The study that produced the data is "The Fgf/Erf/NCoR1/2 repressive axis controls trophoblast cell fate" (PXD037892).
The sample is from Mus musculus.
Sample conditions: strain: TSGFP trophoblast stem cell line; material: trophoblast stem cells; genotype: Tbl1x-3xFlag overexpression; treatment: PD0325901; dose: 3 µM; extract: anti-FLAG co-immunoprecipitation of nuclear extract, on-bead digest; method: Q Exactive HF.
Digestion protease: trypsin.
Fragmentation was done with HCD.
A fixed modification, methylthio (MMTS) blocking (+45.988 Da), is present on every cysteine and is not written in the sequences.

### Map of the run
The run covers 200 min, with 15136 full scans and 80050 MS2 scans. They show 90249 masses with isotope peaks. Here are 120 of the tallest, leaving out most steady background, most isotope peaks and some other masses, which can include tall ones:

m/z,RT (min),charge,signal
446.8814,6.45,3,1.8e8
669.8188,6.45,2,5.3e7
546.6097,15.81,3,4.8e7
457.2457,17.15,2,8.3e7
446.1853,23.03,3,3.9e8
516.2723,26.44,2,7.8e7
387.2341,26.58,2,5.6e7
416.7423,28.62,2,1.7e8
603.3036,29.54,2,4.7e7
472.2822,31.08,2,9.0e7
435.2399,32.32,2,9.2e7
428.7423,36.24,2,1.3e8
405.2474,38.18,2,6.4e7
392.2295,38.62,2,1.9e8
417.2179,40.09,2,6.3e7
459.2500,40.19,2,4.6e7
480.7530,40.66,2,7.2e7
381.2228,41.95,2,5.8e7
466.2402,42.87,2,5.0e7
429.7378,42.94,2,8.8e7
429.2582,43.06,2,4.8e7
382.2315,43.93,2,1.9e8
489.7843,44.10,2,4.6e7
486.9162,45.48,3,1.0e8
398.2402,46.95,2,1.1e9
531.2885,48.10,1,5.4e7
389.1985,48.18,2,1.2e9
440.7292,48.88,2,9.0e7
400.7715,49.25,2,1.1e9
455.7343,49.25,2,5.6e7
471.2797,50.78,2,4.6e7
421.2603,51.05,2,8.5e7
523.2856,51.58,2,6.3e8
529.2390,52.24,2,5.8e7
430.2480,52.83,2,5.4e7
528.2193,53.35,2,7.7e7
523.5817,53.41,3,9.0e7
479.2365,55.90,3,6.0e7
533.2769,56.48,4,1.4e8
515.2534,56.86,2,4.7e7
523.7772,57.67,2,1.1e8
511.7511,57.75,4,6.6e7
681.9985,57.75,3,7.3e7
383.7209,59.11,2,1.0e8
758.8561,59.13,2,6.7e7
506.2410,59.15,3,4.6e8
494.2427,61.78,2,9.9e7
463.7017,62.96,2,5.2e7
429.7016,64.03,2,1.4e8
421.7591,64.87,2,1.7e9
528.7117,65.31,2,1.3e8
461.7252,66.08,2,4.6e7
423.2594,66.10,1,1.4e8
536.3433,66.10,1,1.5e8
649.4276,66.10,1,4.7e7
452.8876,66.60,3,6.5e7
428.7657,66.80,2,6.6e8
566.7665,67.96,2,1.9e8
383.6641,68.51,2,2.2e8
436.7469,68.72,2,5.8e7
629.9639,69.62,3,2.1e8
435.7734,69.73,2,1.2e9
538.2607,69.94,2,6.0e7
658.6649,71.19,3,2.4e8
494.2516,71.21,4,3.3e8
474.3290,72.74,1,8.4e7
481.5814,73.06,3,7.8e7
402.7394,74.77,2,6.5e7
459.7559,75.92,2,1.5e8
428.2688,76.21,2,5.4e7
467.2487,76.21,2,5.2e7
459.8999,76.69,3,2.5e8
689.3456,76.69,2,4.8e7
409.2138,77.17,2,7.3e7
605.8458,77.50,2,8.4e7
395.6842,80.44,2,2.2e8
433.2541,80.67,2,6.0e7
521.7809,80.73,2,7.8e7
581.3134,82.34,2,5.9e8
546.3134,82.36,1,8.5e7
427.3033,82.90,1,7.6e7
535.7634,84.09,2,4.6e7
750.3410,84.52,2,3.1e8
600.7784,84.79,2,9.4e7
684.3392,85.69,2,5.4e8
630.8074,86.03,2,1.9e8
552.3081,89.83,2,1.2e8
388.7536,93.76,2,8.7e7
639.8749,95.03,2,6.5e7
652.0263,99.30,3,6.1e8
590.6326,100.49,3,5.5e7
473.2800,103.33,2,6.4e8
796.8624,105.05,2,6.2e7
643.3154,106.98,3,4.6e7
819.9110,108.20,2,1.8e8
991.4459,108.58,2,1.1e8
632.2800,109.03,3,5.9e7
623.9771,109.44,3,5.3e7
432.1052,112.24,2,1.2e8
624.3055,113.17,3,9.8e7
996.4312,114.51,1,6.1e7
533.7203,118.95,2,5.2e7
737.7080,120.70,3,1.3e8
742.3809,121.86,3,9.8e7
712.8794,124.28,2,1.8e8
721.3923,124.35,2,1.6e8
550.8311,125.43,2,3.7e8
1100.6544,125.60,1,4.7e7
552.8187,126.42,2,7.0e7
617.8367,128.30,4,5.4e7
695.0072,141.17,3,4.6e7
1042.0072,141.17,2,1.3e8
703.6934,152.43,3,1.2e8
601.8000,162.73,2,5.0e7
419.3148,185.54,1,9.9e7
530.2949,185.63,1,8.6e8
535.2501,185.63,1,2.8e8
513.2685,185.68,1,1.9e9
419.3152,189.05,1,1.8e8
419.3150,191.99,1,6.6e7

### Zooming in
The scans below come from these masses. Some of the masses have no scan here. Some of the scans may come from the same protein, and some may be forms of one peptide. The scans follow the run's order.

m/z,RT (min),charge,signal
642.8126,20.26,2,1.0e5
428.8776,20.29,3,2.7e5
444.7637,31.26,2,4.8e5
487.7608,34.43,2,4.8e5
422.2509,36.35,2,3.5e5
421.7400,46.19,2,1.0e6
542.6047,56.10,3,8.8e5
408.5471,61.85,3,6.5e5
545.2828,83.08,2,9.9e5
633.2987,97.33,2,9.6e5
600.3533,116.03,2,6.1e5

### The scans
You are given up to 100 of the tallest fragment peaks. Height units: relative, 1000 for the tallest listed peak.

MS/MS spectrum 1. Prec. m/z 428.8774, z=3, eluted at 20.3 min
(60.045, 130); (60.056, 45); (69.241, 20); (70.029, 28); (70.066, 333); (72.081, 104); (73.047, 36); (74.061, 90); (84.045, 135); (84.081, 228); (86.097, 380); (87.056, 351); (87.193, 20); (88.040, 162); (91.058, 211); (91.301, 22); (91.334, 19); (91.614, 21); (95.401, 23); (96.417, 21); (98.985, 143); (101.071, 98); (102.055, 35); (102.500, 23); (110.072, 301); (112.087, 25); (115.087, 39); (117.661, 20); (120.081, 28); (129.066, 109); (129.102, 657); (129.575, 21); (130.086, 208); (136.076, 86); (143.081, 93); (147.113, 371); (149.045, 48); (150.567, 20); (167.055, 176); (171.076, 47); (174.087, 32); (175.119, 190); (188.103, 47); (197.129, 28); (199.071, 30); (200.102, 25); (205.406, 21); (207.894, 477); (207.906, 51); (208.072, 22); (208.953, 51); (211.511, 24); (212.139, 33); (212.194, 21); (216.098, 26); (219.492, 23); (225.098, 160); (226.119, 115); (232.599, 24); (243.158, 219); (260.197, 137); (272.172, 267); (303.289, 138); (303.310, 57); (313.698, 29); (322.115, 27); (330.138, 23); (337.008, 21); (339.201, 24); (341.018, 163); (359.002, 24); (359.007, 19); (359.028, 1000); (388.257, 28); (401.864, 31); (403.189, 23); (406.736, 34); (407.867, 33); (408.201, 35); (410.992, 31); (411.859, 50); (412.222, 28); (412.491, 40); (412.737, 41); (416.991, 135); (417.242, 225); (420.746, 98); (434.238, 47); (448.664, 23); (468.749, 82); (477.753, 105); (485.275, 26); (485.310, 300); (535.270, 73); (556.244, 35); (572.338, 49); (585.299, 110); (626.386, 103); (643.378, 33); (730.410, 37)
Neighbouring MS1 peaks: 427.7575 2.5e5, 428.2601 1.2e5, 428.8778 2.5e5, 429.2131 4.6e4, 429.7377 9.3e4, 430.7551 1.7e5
Assignment: NTDSHSASPQLK (99%)
Protein: DNA topoisomerase 2-binding protein 1 (Topbp1, Q6ZQF0)
Interpreted peaks: 147.113 -> y_1 | 74.061 -> y_1²⁺ | 260.197 -> y_2 | 388.257 -> y_3 | 485.310 -> y_4 | 243.158 -> y_4²⁺ | 572.338 -> y_5 | 643.378 -> y_6 | 730.410 -> y_7 | 434.238 -> y_8²⁺ | 477.753 -> y_9²⁺ | 535.270 -> y_10²⁺ | 216.098 -> b_2 | 129.102 -> y_1-H2O | 130.086 -> y_1-NH3 | 468.749 -> y_9-H2O²⁺ | 199.071 -> b_2-NH3 | 87.056 -> a_1 | 188.103 -> a_2 | 339.201 -> PQL internal | 60.045 -> Imm-S | 70.066 -> Imm-P | 84.045 -> Imm-Q-NH3 | 84.081 -> Imm-K-NH3 | 86.097 -> Imm-L/I | 88.040 -> Imm-D | 101.071 -> Imm-Q | 110.072 -> Imm-H

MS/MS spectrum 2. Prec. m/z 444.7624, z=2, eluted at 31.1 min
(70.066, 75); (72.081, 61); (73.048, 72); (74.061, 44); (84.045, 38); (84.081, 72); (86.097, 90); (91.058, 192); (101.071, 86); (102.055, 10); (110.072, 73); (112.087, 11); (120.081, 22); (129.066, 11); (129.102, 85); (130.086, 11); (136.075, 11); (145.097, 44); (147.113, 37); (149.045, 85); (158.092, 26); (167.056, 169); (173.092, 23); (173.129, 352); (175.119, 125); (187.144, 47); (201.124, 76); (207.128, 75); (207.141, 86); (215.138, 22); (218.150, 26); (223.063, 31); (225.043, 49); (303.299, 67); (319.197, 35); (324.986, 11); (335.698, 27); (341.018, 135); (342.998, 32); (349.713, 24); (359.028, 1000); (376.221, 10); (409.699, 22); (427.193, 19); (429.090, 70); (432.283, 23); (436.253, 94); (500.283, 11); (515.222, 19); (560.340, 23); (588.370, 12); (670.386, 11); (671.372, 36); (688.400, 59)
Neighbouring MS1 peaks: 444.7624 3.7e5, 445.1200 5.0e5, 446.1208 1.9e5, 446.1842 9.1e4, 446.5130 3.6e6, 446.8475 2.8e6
Assignment: TVQQLTAK (99%)
Protein: DNA topoisomerase 2-binding protein 1 (Topbp1, Q6ZQF0)
Interpreted peaks: 147.113 -> y_1 | 218.150 -> y_2 | 319.197 -> y_3 | 432.283 -> y_4 | 560.340 -> y_5 | 688.400 -> y_6 | 201.124 -> b_2 | 671.372 -> b_6 | 129.102 -> y_1-H2O | 130.086 -> y_1-NH3 | 670.386 -> y_6-H2O | 335.698 -> y_6-H2O²⁺ | 74.061 -> a_1 | 173.129 -> a_2 | 72.081 -> Imm-V | 84.045 -> Imm-Q-NH3 | 84.081 -> Imm-K-NH3 | 86.097 -> Imm-L/I | 101.071 -> Imm-Q

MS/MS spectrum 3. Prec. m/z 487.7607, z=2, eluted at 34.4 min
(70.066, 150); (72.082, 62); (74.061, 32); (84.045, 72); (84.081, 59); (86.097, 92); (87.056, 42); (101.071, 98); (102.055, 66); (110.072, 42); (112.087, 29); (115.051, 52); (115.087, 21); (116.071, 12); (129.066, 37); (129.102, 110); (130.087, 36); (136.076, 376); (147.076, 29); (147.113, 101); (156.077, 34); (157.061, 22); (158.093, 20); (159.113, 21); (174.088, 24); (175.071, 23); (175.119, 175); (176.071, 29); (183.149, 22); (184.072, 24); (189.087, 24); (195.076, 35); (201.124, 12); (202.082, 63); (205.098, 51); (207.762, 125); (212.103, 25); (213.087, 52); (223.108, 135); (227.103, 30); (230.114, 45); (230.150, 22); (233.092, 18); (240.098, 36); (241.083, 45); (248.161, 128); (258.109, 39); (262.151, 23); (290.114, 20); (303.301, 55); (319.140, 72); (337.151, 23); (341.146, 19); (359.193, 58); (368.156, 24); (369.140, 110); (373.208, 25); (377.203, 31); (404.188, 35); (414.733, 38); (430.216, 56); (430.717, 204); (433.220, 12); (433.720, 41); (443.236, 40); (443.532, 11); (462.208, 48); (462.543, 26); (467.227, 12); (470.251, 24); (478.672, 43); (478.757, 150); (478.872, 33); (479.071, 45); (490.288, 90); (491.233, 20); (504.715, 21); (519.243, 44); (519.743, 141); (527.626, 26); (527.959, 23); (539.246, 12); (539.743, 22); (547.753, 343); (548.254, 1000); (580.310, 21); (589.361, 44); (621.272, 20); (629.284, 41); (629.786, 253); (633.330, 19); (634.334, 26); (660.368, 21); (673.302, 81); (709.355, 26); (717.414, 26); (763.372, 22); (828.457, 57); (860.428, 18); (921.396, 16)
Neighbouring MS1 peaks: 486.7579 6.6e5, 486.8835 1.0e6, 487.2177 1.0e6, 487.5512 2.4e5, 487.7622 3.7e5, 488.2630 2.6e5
Assignment: QEQVLETK (99%)
Protein: DNA topoisomerase 2-binding protein 1 (Topbp1, Q6ZQF0)
Interpreted peaks: 147.113 -> y_1 | 248.161 -> y_2 | 377.203 -> y_3 | 490.288 -> y_4 | 589.361 -> y_5 | 717.414 -> y_6 | 258.109 -> b_2 | 129.102 -> y_1-H2O | 130.087 -> y_1-NH3 | 230.150 -> y_2-H2O | 359.193 -> y_3-H2O | 240.098 -> b_2-H2O | 241.083 -> b_2-NH3 | 368.156 -> b_3-H2O | 369.140 -> b_3-NH3 | 467.227 -> b_4-H2O | 580.310 -> b_5-H2O | 709.355 -> b_6-H2O | 101.071 -> a_1 | 230.114 -> a_2 | 478.757 -> precursor-H2O²⁺ | 72.082 -> Imm-V | 74.061 -> Imm-T | 84.045 -> Imm-E-H2O | 84.081 -> Imm-K-NH3 | 86.097 -> Imm-L/I | 102.055 -> Imm-E

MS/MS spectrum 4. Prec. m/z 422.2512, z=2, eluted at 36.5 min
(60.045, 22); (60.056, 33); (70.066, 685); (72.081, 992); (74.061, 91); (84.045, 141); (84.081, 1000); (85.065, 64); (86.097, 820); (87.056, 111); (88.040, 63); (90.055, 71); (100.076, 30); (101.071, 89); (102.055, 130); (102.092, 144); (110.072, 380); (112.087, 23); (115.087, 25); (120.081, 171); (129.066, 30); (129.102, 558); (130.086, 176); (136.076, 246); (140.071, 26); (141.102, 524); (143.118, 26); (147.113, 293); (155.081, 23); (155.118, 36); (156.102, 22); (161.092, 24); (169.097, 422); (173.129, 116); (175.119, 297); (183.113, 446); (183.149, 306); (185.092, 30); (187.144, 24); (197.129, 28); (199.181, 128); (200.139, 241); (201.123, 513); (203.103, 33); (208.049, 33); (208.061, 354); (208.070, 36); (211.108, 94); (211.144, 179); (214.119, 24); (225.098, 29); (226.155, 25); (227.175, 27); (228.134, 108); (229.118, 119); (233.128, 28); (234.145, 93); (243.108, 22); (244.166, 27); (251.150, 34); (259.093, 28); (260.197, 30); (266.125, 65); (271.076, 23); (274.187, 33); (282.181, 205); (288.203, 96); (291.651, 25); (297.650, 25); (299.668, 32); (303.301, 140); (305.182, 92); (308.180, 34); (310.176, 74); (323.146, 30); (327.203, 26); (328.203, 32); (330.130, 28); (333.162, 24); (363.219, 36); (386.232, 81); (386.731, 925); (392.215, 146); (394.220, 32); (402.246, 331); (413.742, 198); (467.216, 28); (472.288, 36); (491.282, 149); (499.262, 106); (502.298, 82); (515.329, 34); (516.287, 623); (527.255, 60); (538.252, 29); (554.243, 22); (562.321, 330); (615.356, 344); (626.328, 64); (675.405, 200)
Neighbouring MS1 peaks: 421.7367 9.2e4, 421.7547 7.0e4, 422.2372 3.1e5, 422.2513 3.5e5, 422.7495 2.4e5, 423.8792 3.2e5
Assignment: APLAVSASK (99%)
Protein: DNA topoisomerase 2-binding protein 1 (Topbp1, Q6ZQF0)
Interpreted peaks: 147.113 -> y_1 | 234.145 -> y_2 | 305.182 -> y_3 | 392.215 -> y_4 | 491.282 -> y_5 | 562.321 -> y_6 | 675.405 -> y_7 | 386.731 -> y_8²⁺ | 169.097 -> b_2 | 282.181 -> b_3 | 129.102 -> y_1-H2O | 130.086 -> y_1-NH3 | 141.102 -> a_2 | 60.045 -> Imm-S | 70.066 -> Imm-P | 72.081 -> Imm-V | 84.081 -> Imm-K-NH3 | 86.097 -> Imm-L/I

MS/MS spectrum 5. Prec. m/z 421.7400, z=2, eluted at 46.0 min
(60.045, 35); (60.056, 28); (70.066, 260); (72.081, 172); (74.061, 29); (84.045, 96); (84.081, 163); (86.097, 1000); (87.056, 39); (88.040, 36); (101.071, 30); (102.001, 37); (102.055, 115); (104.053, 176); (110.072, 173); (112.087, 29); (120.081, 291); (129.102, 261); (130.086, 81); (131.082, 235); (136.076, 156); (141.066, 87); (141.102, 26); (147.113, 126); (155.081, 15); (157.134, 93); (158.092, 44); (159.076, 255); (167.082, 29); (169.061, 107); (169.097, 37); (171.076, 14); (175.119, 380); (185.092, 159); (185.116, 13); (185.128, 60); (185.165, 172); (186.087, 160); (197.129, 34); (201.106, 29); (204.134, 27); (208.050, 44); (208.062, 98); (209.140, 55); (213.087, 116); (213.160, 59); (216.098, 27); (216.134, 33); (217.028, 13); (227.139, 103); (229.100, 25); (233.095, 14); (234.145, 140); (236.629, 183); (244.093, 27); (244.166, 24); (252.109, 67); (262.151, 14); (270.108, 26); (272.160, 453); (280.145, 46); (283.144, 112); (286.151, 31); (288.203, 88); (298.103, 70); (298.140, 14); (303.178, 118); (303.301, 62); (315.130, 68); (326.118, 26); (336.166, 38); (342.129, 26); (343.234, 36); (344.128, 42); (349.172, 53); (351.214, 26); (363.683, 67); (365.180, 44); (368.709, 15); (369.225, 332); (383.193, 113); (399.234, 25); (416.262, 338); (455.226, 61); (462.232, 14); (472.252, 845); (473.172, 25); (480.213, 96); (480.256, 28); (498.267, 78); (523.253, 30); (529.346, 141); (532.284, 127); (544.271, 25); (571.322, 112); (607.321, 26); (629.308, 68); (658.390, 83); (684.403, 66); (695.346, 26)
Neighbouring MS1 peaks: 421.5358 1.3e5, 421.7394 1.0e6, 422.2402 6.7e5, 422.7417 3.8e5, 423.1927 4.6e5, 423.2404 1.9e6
Assignment: SALVPAER (75%) / something unlisted (25%)
Protein: DNA topoisomerase 2-binding protein 1 (Topbp1, Q6ZQF0), if the peptide is right
Interpreted peaks: 175.119 -> y_1 | 472.252 -> y_4 | 236.629 -> y_4²⁺ | 571.322 -> y_5 | 684.403 -> y_6 | 159.076 -> b_2 | 272.160 -> b_3 | 158.092 -> y_1-NH3 | 286.151 -> y_2-H2O | 455.226 -> y_4-NH3 | 141.066 -> b_2-H2O | 60.045 -> a_1 | 131.082 -> a_2 | 244.166 -> a_3 | 141.102 -> PA-CO internal | 157.134 -> AL-CO internal | 169.097 -> PA internal | 185.128 -> AL internal | 185.165 -> LV-CO internal | 197.129 -> VP internal | 213.160 -> LV internal | 298.140 -> PAE internal | 70.066 -> Imm-P | 72.081 -> Imm-V | 84.045 -> Imm-E-H2O | 86.097 -> Imm-L/I | 102.055 -> Imm-E | 112.087 -> Imm-R-NH3

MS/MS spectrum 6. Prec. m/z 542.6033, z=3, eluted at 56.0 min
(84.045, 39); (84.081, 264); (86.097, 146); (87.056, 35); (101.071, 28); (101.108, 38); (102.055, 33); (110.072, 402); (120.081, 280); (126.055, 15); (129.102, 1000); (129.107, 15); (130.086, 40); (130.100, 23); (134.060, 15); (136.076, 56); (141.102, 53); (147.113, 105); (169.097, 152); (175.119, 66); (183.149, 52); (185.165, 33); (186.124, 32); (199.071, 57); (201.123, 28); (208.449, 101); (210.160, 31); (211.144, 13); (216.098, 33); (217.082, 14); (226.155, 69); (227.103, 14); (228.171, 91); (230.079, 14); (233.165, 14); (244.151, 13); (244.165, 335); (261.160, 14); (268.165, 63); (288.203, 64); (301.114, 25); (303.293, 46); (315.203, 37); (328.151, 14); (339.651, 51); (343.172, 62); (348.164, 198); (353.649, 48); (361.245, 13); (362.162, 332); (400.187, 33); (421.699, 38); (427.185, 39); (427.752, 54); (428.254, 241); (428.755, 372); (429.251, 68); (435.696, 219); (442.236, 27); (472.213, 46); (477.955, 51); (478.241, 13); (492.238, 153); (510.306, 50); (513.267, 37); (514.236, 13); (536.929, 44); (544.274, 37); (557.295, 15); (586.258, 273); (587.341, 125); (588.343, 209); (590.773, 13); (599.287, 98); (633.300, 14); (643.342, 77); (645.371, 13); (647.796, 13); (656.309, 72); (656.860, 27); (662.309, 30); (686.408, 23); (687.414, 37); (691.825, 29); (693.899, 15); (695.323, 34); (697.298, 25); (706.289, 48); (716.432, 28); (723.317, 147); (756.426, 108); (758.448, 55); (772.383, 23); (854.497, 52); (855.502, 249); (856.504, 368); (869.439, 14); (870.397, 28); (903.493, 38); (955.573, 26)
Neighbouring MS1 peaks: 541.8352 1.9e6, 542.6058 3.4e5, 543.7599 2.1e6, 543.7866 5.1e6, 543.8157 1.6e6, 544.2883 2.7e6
Assignment: RADENHFLVDNAPK (99%)
Protein: DNA topoisomerase 2-binding protein 1 (Topbp1, Q6ZQF0)
Interpreted peaks: 147.113 -> y_1 | 244.165 -> y_2 | 315.203 -> y_3 | 544.274 -> y_5 | 643.342 -> y_6 | 756.426 -> y_7 | 903.493 -> y_8 | 343.172 -> b_3 | 472.213 -> b_4 | 586.258 -> b_5 | 723.317 -> b_6 | 362.162 -> b_6²⁺ | 435.696 -> b_7²⁺ | 492.238 -> b_8²⁺ | 599.287 -> b_10²⁺ | 656.309 -> b_11²⁺ | 691.825 -> b_12²⁺ | 129.102 -> y_1-H2O | 130.086 -> y_1-NH3 | 226.155 -> y_2-H2O | 706.289 -> b_6-NH3 | 353.649 -> b_6-NH3²⁺ | 427.185 -> b_7-NH3²⁺ | 590.773 -> b_10-NH3²⁺ | 647.796 -> b_11-NH3²⁺ | 695.323 -> a_6 | 536.929 -> precursor-NH3³⁺ | 301.114 -> DNA internal | 84.045 -> Imm-E-H2O | 84.081 -> Imm-K-NH3 | 86.097 -> Imm-L/I | 87.056 -> Imm-N | 101.108 -> Imm-K | 102.055 -> Imm-E | 110.072 -> Imm-H | 120.081 -> Imm-F
Probably co-isolated: KVPAVPETLK/2 at m/z 541.33, with 228.171 -> b_2 | 361.245 -> y_3 | 587.341 -> y_5 | 686.408 -> y_6 | 854.497 -> y_8

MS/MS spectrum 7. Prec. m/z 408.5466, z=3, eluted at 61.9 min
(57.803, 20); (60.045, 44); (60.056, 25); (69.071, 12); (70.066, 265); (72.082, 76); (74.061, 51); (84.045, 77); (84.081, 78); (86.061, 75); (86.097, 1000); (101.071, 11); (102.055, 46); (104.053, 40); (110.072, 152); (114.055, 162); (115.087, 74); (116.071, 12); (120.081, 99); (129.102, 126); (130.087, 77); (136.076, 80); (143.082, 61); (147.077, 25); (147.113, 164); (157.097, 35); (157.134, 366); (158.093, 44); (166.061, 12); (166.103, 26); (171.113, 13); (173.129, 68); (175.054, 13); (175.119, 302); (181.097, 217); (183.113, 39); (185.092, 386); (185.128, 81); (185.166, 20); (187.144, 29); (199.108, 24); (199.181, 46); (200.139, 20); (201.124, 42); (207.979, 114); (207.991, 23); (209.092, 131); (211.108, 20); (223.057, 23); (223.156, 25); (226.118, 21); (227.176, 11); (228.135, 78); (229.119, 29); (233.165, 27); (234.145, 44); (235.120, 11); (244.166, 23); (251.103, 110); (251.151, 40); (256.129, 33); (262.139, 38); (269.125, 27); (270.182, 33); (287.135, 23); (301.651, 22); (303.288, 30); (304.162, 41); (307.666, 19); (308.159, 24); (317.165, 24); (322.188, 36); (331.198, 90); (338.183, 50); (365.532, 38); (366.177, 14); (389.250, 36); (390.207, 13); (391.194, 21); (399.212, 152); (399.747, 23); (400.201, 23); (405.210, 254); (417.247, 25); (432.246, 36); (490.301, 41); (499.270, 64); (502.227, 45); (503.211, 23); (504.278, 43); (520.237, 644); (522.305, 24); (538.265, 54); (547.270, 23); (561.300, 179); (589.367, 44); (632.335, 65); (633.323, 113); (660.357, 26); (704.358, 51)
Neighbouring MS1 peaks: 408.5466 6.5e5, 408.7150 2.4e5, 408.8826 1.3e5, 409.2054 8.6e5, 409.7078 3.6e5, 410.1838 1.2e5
Assignment: EPSLHLDTPSK (99%)
Protein: DNA topoisomerase 2-binding protein 1 (Topbp1, Q6ZQF0)
Interpreted peaks: 147.113 -> y_1 | 74.061 -> y_1²⁺ | 234.145 -> y_2 | 331.198 -> y_3 | 166.103 -> y_3²⁺ | 432.246 -> y_4 | 547.270 -> y_5 | 660.357 -> y_6 | 399.212 -> y_7²⁺ | 499.270 -> y_9²⁺ | 365.532 -> y_10³⁺ | 129.102 -> y_1-H2O | 130.087 -> y_1-NH3 | 157.097 -> y_3-H2O²⁺ | 390.207 -> y_7-H2O²⁺ | 209.092 -> b_2-H2O | 102.055 -> a_1 | 199.108 -> a_2 | 338.183 -> SLH internal | 366.177 -> HLD internal | 60.045 -> Imm-S | 70.066 -> Imm-P | 84.045 -> Imm-E-H2O | 84.081 -> Imm-K-NH3 | 86.097 -> Imm-L/I | 110.072 -> Imm-H

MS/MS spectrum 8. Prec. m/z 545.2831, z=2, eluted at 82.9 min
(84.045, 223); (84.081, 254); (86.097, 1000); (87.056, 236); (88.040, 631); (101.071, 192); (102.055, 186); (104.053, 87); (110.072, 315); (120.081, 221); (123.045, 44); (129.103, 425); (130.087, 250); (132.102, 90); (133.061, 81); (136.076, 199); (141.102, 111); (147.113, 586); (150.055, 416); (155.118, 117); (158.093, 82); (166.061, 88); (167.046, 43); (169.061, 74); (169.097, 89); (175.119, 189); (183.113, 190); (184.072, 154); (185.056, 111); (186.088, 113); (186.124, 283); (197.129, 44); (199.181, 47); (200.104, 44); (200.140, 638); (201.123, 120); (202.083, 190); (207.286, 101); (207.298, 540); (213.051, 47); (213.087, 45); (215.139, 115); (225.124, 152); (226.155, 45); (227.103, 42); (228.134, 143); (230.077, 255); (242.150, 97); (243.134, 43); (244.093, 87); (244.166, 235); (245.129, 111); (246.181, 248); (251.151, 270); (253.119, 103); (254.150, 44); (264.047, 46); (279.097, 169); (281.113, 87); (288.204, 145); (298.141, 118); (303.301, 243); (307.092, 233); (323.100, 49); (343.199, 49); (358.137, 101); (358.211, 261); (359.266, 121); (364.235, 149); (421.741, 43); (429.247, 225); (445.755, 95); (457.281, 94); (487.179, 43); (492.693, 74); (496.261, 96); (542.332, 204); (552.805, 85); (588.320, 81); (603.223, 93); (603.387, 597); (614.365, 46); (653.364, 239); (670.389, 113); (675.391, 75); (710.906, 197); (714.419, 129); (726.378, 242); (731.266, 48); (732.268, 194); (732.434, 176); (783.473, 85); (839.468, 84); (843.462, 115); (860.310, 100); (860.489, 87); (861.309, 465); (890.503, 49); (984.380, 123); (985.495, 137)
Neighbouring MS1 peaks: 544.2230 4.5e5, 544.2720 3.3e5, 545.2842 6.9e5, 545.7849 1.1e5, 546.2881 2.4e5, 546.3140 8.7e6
Assignment: NDQEPFLVK (99%)
Protein: DNA topoisomerase 2-binding protein 1 (Topbp1, Q6ZQF0)
Interpreted peaks: 147.113 -> y_1 | 246.181 -> y_2 | 359.266 -> y_3 | 603.387 -> y_5 | 732.434 -> y_6 | 860.489 -> y_7 | 230.077 -> b_2 | 358.137 -> b_3 | 487.179 -> b_4 | 129.103 -> y_1-H2O | 130.087 -> y_1-NH3 | 714.419 -> y_6-H2O | 843.462 -> y_7-NH3 | 421.741 -> y_7-H2O²⁺ | 213.051 -> b_2-NH3 | 87.056 -> a_1 | 202.083 -> a_2 | 358.211 -> PFL internal | 457.281 -> PFLV internal | 84.045 -> Imm-E-H2O | 84.081 -> Imm-K-NH3 | 86.097 -> Imm-L/I | 88.040 -> Imm-D | 101.071 -> Imm-Q | 102.055 -> Imm-E | 120.081 -> Imm-F

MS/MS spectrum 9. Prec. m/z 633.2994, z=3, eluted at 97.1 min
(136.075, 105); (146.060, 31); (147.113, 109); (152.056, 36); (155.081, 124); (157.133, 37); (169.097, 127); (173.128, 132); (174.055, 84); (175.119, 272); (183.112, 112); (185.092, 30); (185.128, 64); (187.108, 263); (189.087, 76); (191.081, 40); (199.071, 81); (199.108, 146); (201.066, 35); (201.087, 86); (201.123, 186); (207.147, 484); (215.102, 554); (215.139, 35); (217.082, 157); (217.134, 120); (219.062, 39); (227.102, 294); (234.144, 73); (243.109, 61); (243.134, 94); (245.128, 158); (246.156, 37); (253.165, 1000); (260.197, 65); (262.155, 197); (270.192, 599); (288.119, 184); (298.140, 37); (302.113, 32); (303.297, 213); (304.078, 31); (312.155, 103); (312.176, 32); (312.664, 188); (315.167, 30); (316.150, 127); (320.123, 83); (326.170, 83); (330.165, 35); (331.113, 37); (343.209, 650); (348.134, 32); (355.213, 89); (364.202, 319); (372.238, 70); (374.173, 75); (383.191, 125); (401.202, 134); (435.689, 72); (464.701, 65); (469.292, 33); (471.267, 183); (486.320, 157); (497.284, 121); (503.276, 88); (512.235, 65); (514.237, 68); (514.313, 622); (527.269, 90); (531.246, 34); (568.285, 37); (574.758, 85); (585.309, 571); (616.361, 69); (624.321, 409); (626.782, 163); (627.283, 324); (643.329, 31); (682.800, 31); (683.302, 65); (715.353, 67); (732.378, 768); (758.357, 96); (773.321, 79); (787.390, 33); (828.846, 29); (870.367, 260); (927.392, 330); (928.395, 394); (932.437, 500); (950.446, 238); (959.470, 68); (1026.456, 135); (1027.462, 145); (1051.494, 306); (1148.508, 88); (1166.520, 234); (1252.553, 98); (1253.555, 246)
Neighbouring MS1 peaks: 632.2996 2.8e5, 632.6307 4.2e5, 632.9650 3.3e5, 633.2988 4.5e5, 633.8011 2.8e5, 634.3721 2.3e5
Assignment: LSEALEPEVGPCPGSAHR selected as M+3 (99%)
Protein: DNA topoisomerase 2-binding protein 1 (Topbp1, Q6ZQF0)
Interpreted peaks: 175.119 -> y_1 | 312.176 -> y_2 | 527.269 -> y_5 | 624.321 -> y_6 | 312.664 -> y_6²⁺ | 773.321 -> y_7 | 870.367 -> y_8 | 435.689 -> y_8²⁺ | 927.392 -> y_9 | 1026.456 -> y_10 | 1252.553 -> y_12 | 626.782 -> y_12²⁺ | 201.123 -> b_2 | 330.165 -> b_3 | 401.202 -> b_4 | 643.329 -> b_6 | 183.112 -> b_2-H2O | 312.155 -> b_3-H2O | 383.191 -> b_4-H2O | 1253.555 -> b_12-H2O | 173.128 -> a_2 | 627.283 -> y_12²⁺ isotope | 928.395 -> y_9 isotope | 1027.462 -> y_10 isotope

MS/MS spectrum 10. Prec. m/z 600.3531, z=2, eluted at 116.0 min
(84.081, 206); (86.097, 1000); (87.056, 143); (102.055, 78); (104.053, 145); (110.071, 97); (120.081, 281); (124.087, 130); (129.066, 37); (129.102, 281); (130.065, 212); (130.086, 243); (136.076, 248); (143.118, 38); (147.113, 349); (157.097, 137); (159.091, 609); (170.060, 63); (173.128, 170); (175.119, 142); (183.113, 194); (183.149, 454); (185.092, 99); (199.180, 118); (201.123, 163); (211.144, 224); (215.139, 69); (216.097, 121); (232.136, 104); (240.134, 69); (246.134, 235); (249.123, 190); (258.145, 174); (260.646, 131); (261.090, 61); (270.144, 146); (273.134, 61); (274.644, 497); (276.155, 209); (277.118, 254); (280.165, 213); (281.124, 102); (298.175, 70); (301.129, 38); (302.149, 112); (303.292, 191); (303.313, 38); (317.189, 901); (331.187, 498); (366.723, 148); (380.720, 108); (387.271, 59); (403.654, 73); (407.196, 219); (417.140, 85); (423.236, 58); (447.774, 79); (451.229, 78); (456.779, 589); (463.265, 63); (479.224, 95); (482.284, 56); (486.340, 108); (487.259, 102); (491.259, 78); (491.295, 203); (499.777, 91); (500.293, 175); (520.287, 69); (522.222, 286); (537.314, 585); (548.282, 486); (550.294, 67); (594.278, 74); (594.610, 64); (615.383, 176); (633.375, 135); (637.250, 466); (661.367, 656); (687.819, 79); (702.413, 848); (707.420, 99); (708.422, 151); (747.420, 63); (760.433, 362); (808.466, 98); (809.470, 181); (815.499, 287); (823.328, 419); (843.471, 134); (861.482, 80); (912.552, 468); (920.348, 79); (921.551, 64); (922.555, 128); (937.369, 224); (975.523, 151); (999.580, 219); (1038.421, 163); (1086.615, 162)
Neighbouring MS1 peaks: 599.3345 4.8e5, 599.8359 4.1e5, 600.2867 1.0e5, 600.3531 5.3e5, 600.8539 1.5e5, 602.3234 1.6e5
Assignment: LSSPLSEVIVR (99%)
Protein: DNA topoisomerase 2-binding protein 1 (Topbp1, Q6ZQF0)
Interpreted peaks: 175.119 -> y_1 | 387.271 -> y_3 | 486.340 -> y_4 | 615.383 -> y_5 | 702.413 -> y_6 | 815.499 -> y_7 | 912.552 -> y_8 | 456.779 -> y_8²⁺ | 999.580 -> y_9 | 500.293 -> y_9²⁺ | 1086.615 -> y_10 | 201.123 -> b_2 | 447.774 -> y_8-H2O²⁺ | 491.295 -> y_9-H2O²⁺ | 183.113 -> b_2-H2O | 270.144 -> b_3-H2O | 173.128 -> a_2 | 280.165 -> SPL-H2O internal | 298.175 -> SPL internal | 86.097 -> Imm-L/I | 102.055 -> Imm-E

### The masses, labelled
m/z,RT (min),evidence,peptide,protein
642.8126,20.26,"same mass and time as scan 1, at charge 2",NTDSHSASPQLK,Topbp1
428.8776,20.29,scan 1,NTDSHSASPQLK,Topbp1
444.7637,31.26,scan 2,TVQQLTAK,Topbp1
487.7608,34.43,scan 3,QEQVLETK,Topbp1
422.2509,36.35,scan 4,APLAVSASK,Topbp1
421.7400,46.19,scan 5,SALVPAER (uncertain),"Topbp1, if the peptide is right"
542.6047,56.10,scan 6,RADENHFLVDNAPK,Topbp1
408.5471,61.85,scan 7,EPSLHLDTPSK,Topbp1
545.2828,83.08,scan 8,NDQEPFLVK,Topbp1
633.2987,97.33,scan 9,LSEALEPEVGPCPGSAHR selected as M+3,Topbp1
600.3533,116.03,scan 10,LSSPLSEVIVR,Topbp1

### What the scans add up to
- Scans 1, 2, 3, 4, 6, 7, 8, 9 and 10: 9 peptides of DNA topoisomerase 2-binding protein 1 (Topbp1, Q6ZQF0). These scans cover residues 4-12, 217-224, 504-521, 733-754, 818-828, 861-871, 883-894 and 1016-1024 of its 1515 residues. Scan 5 may belong here too.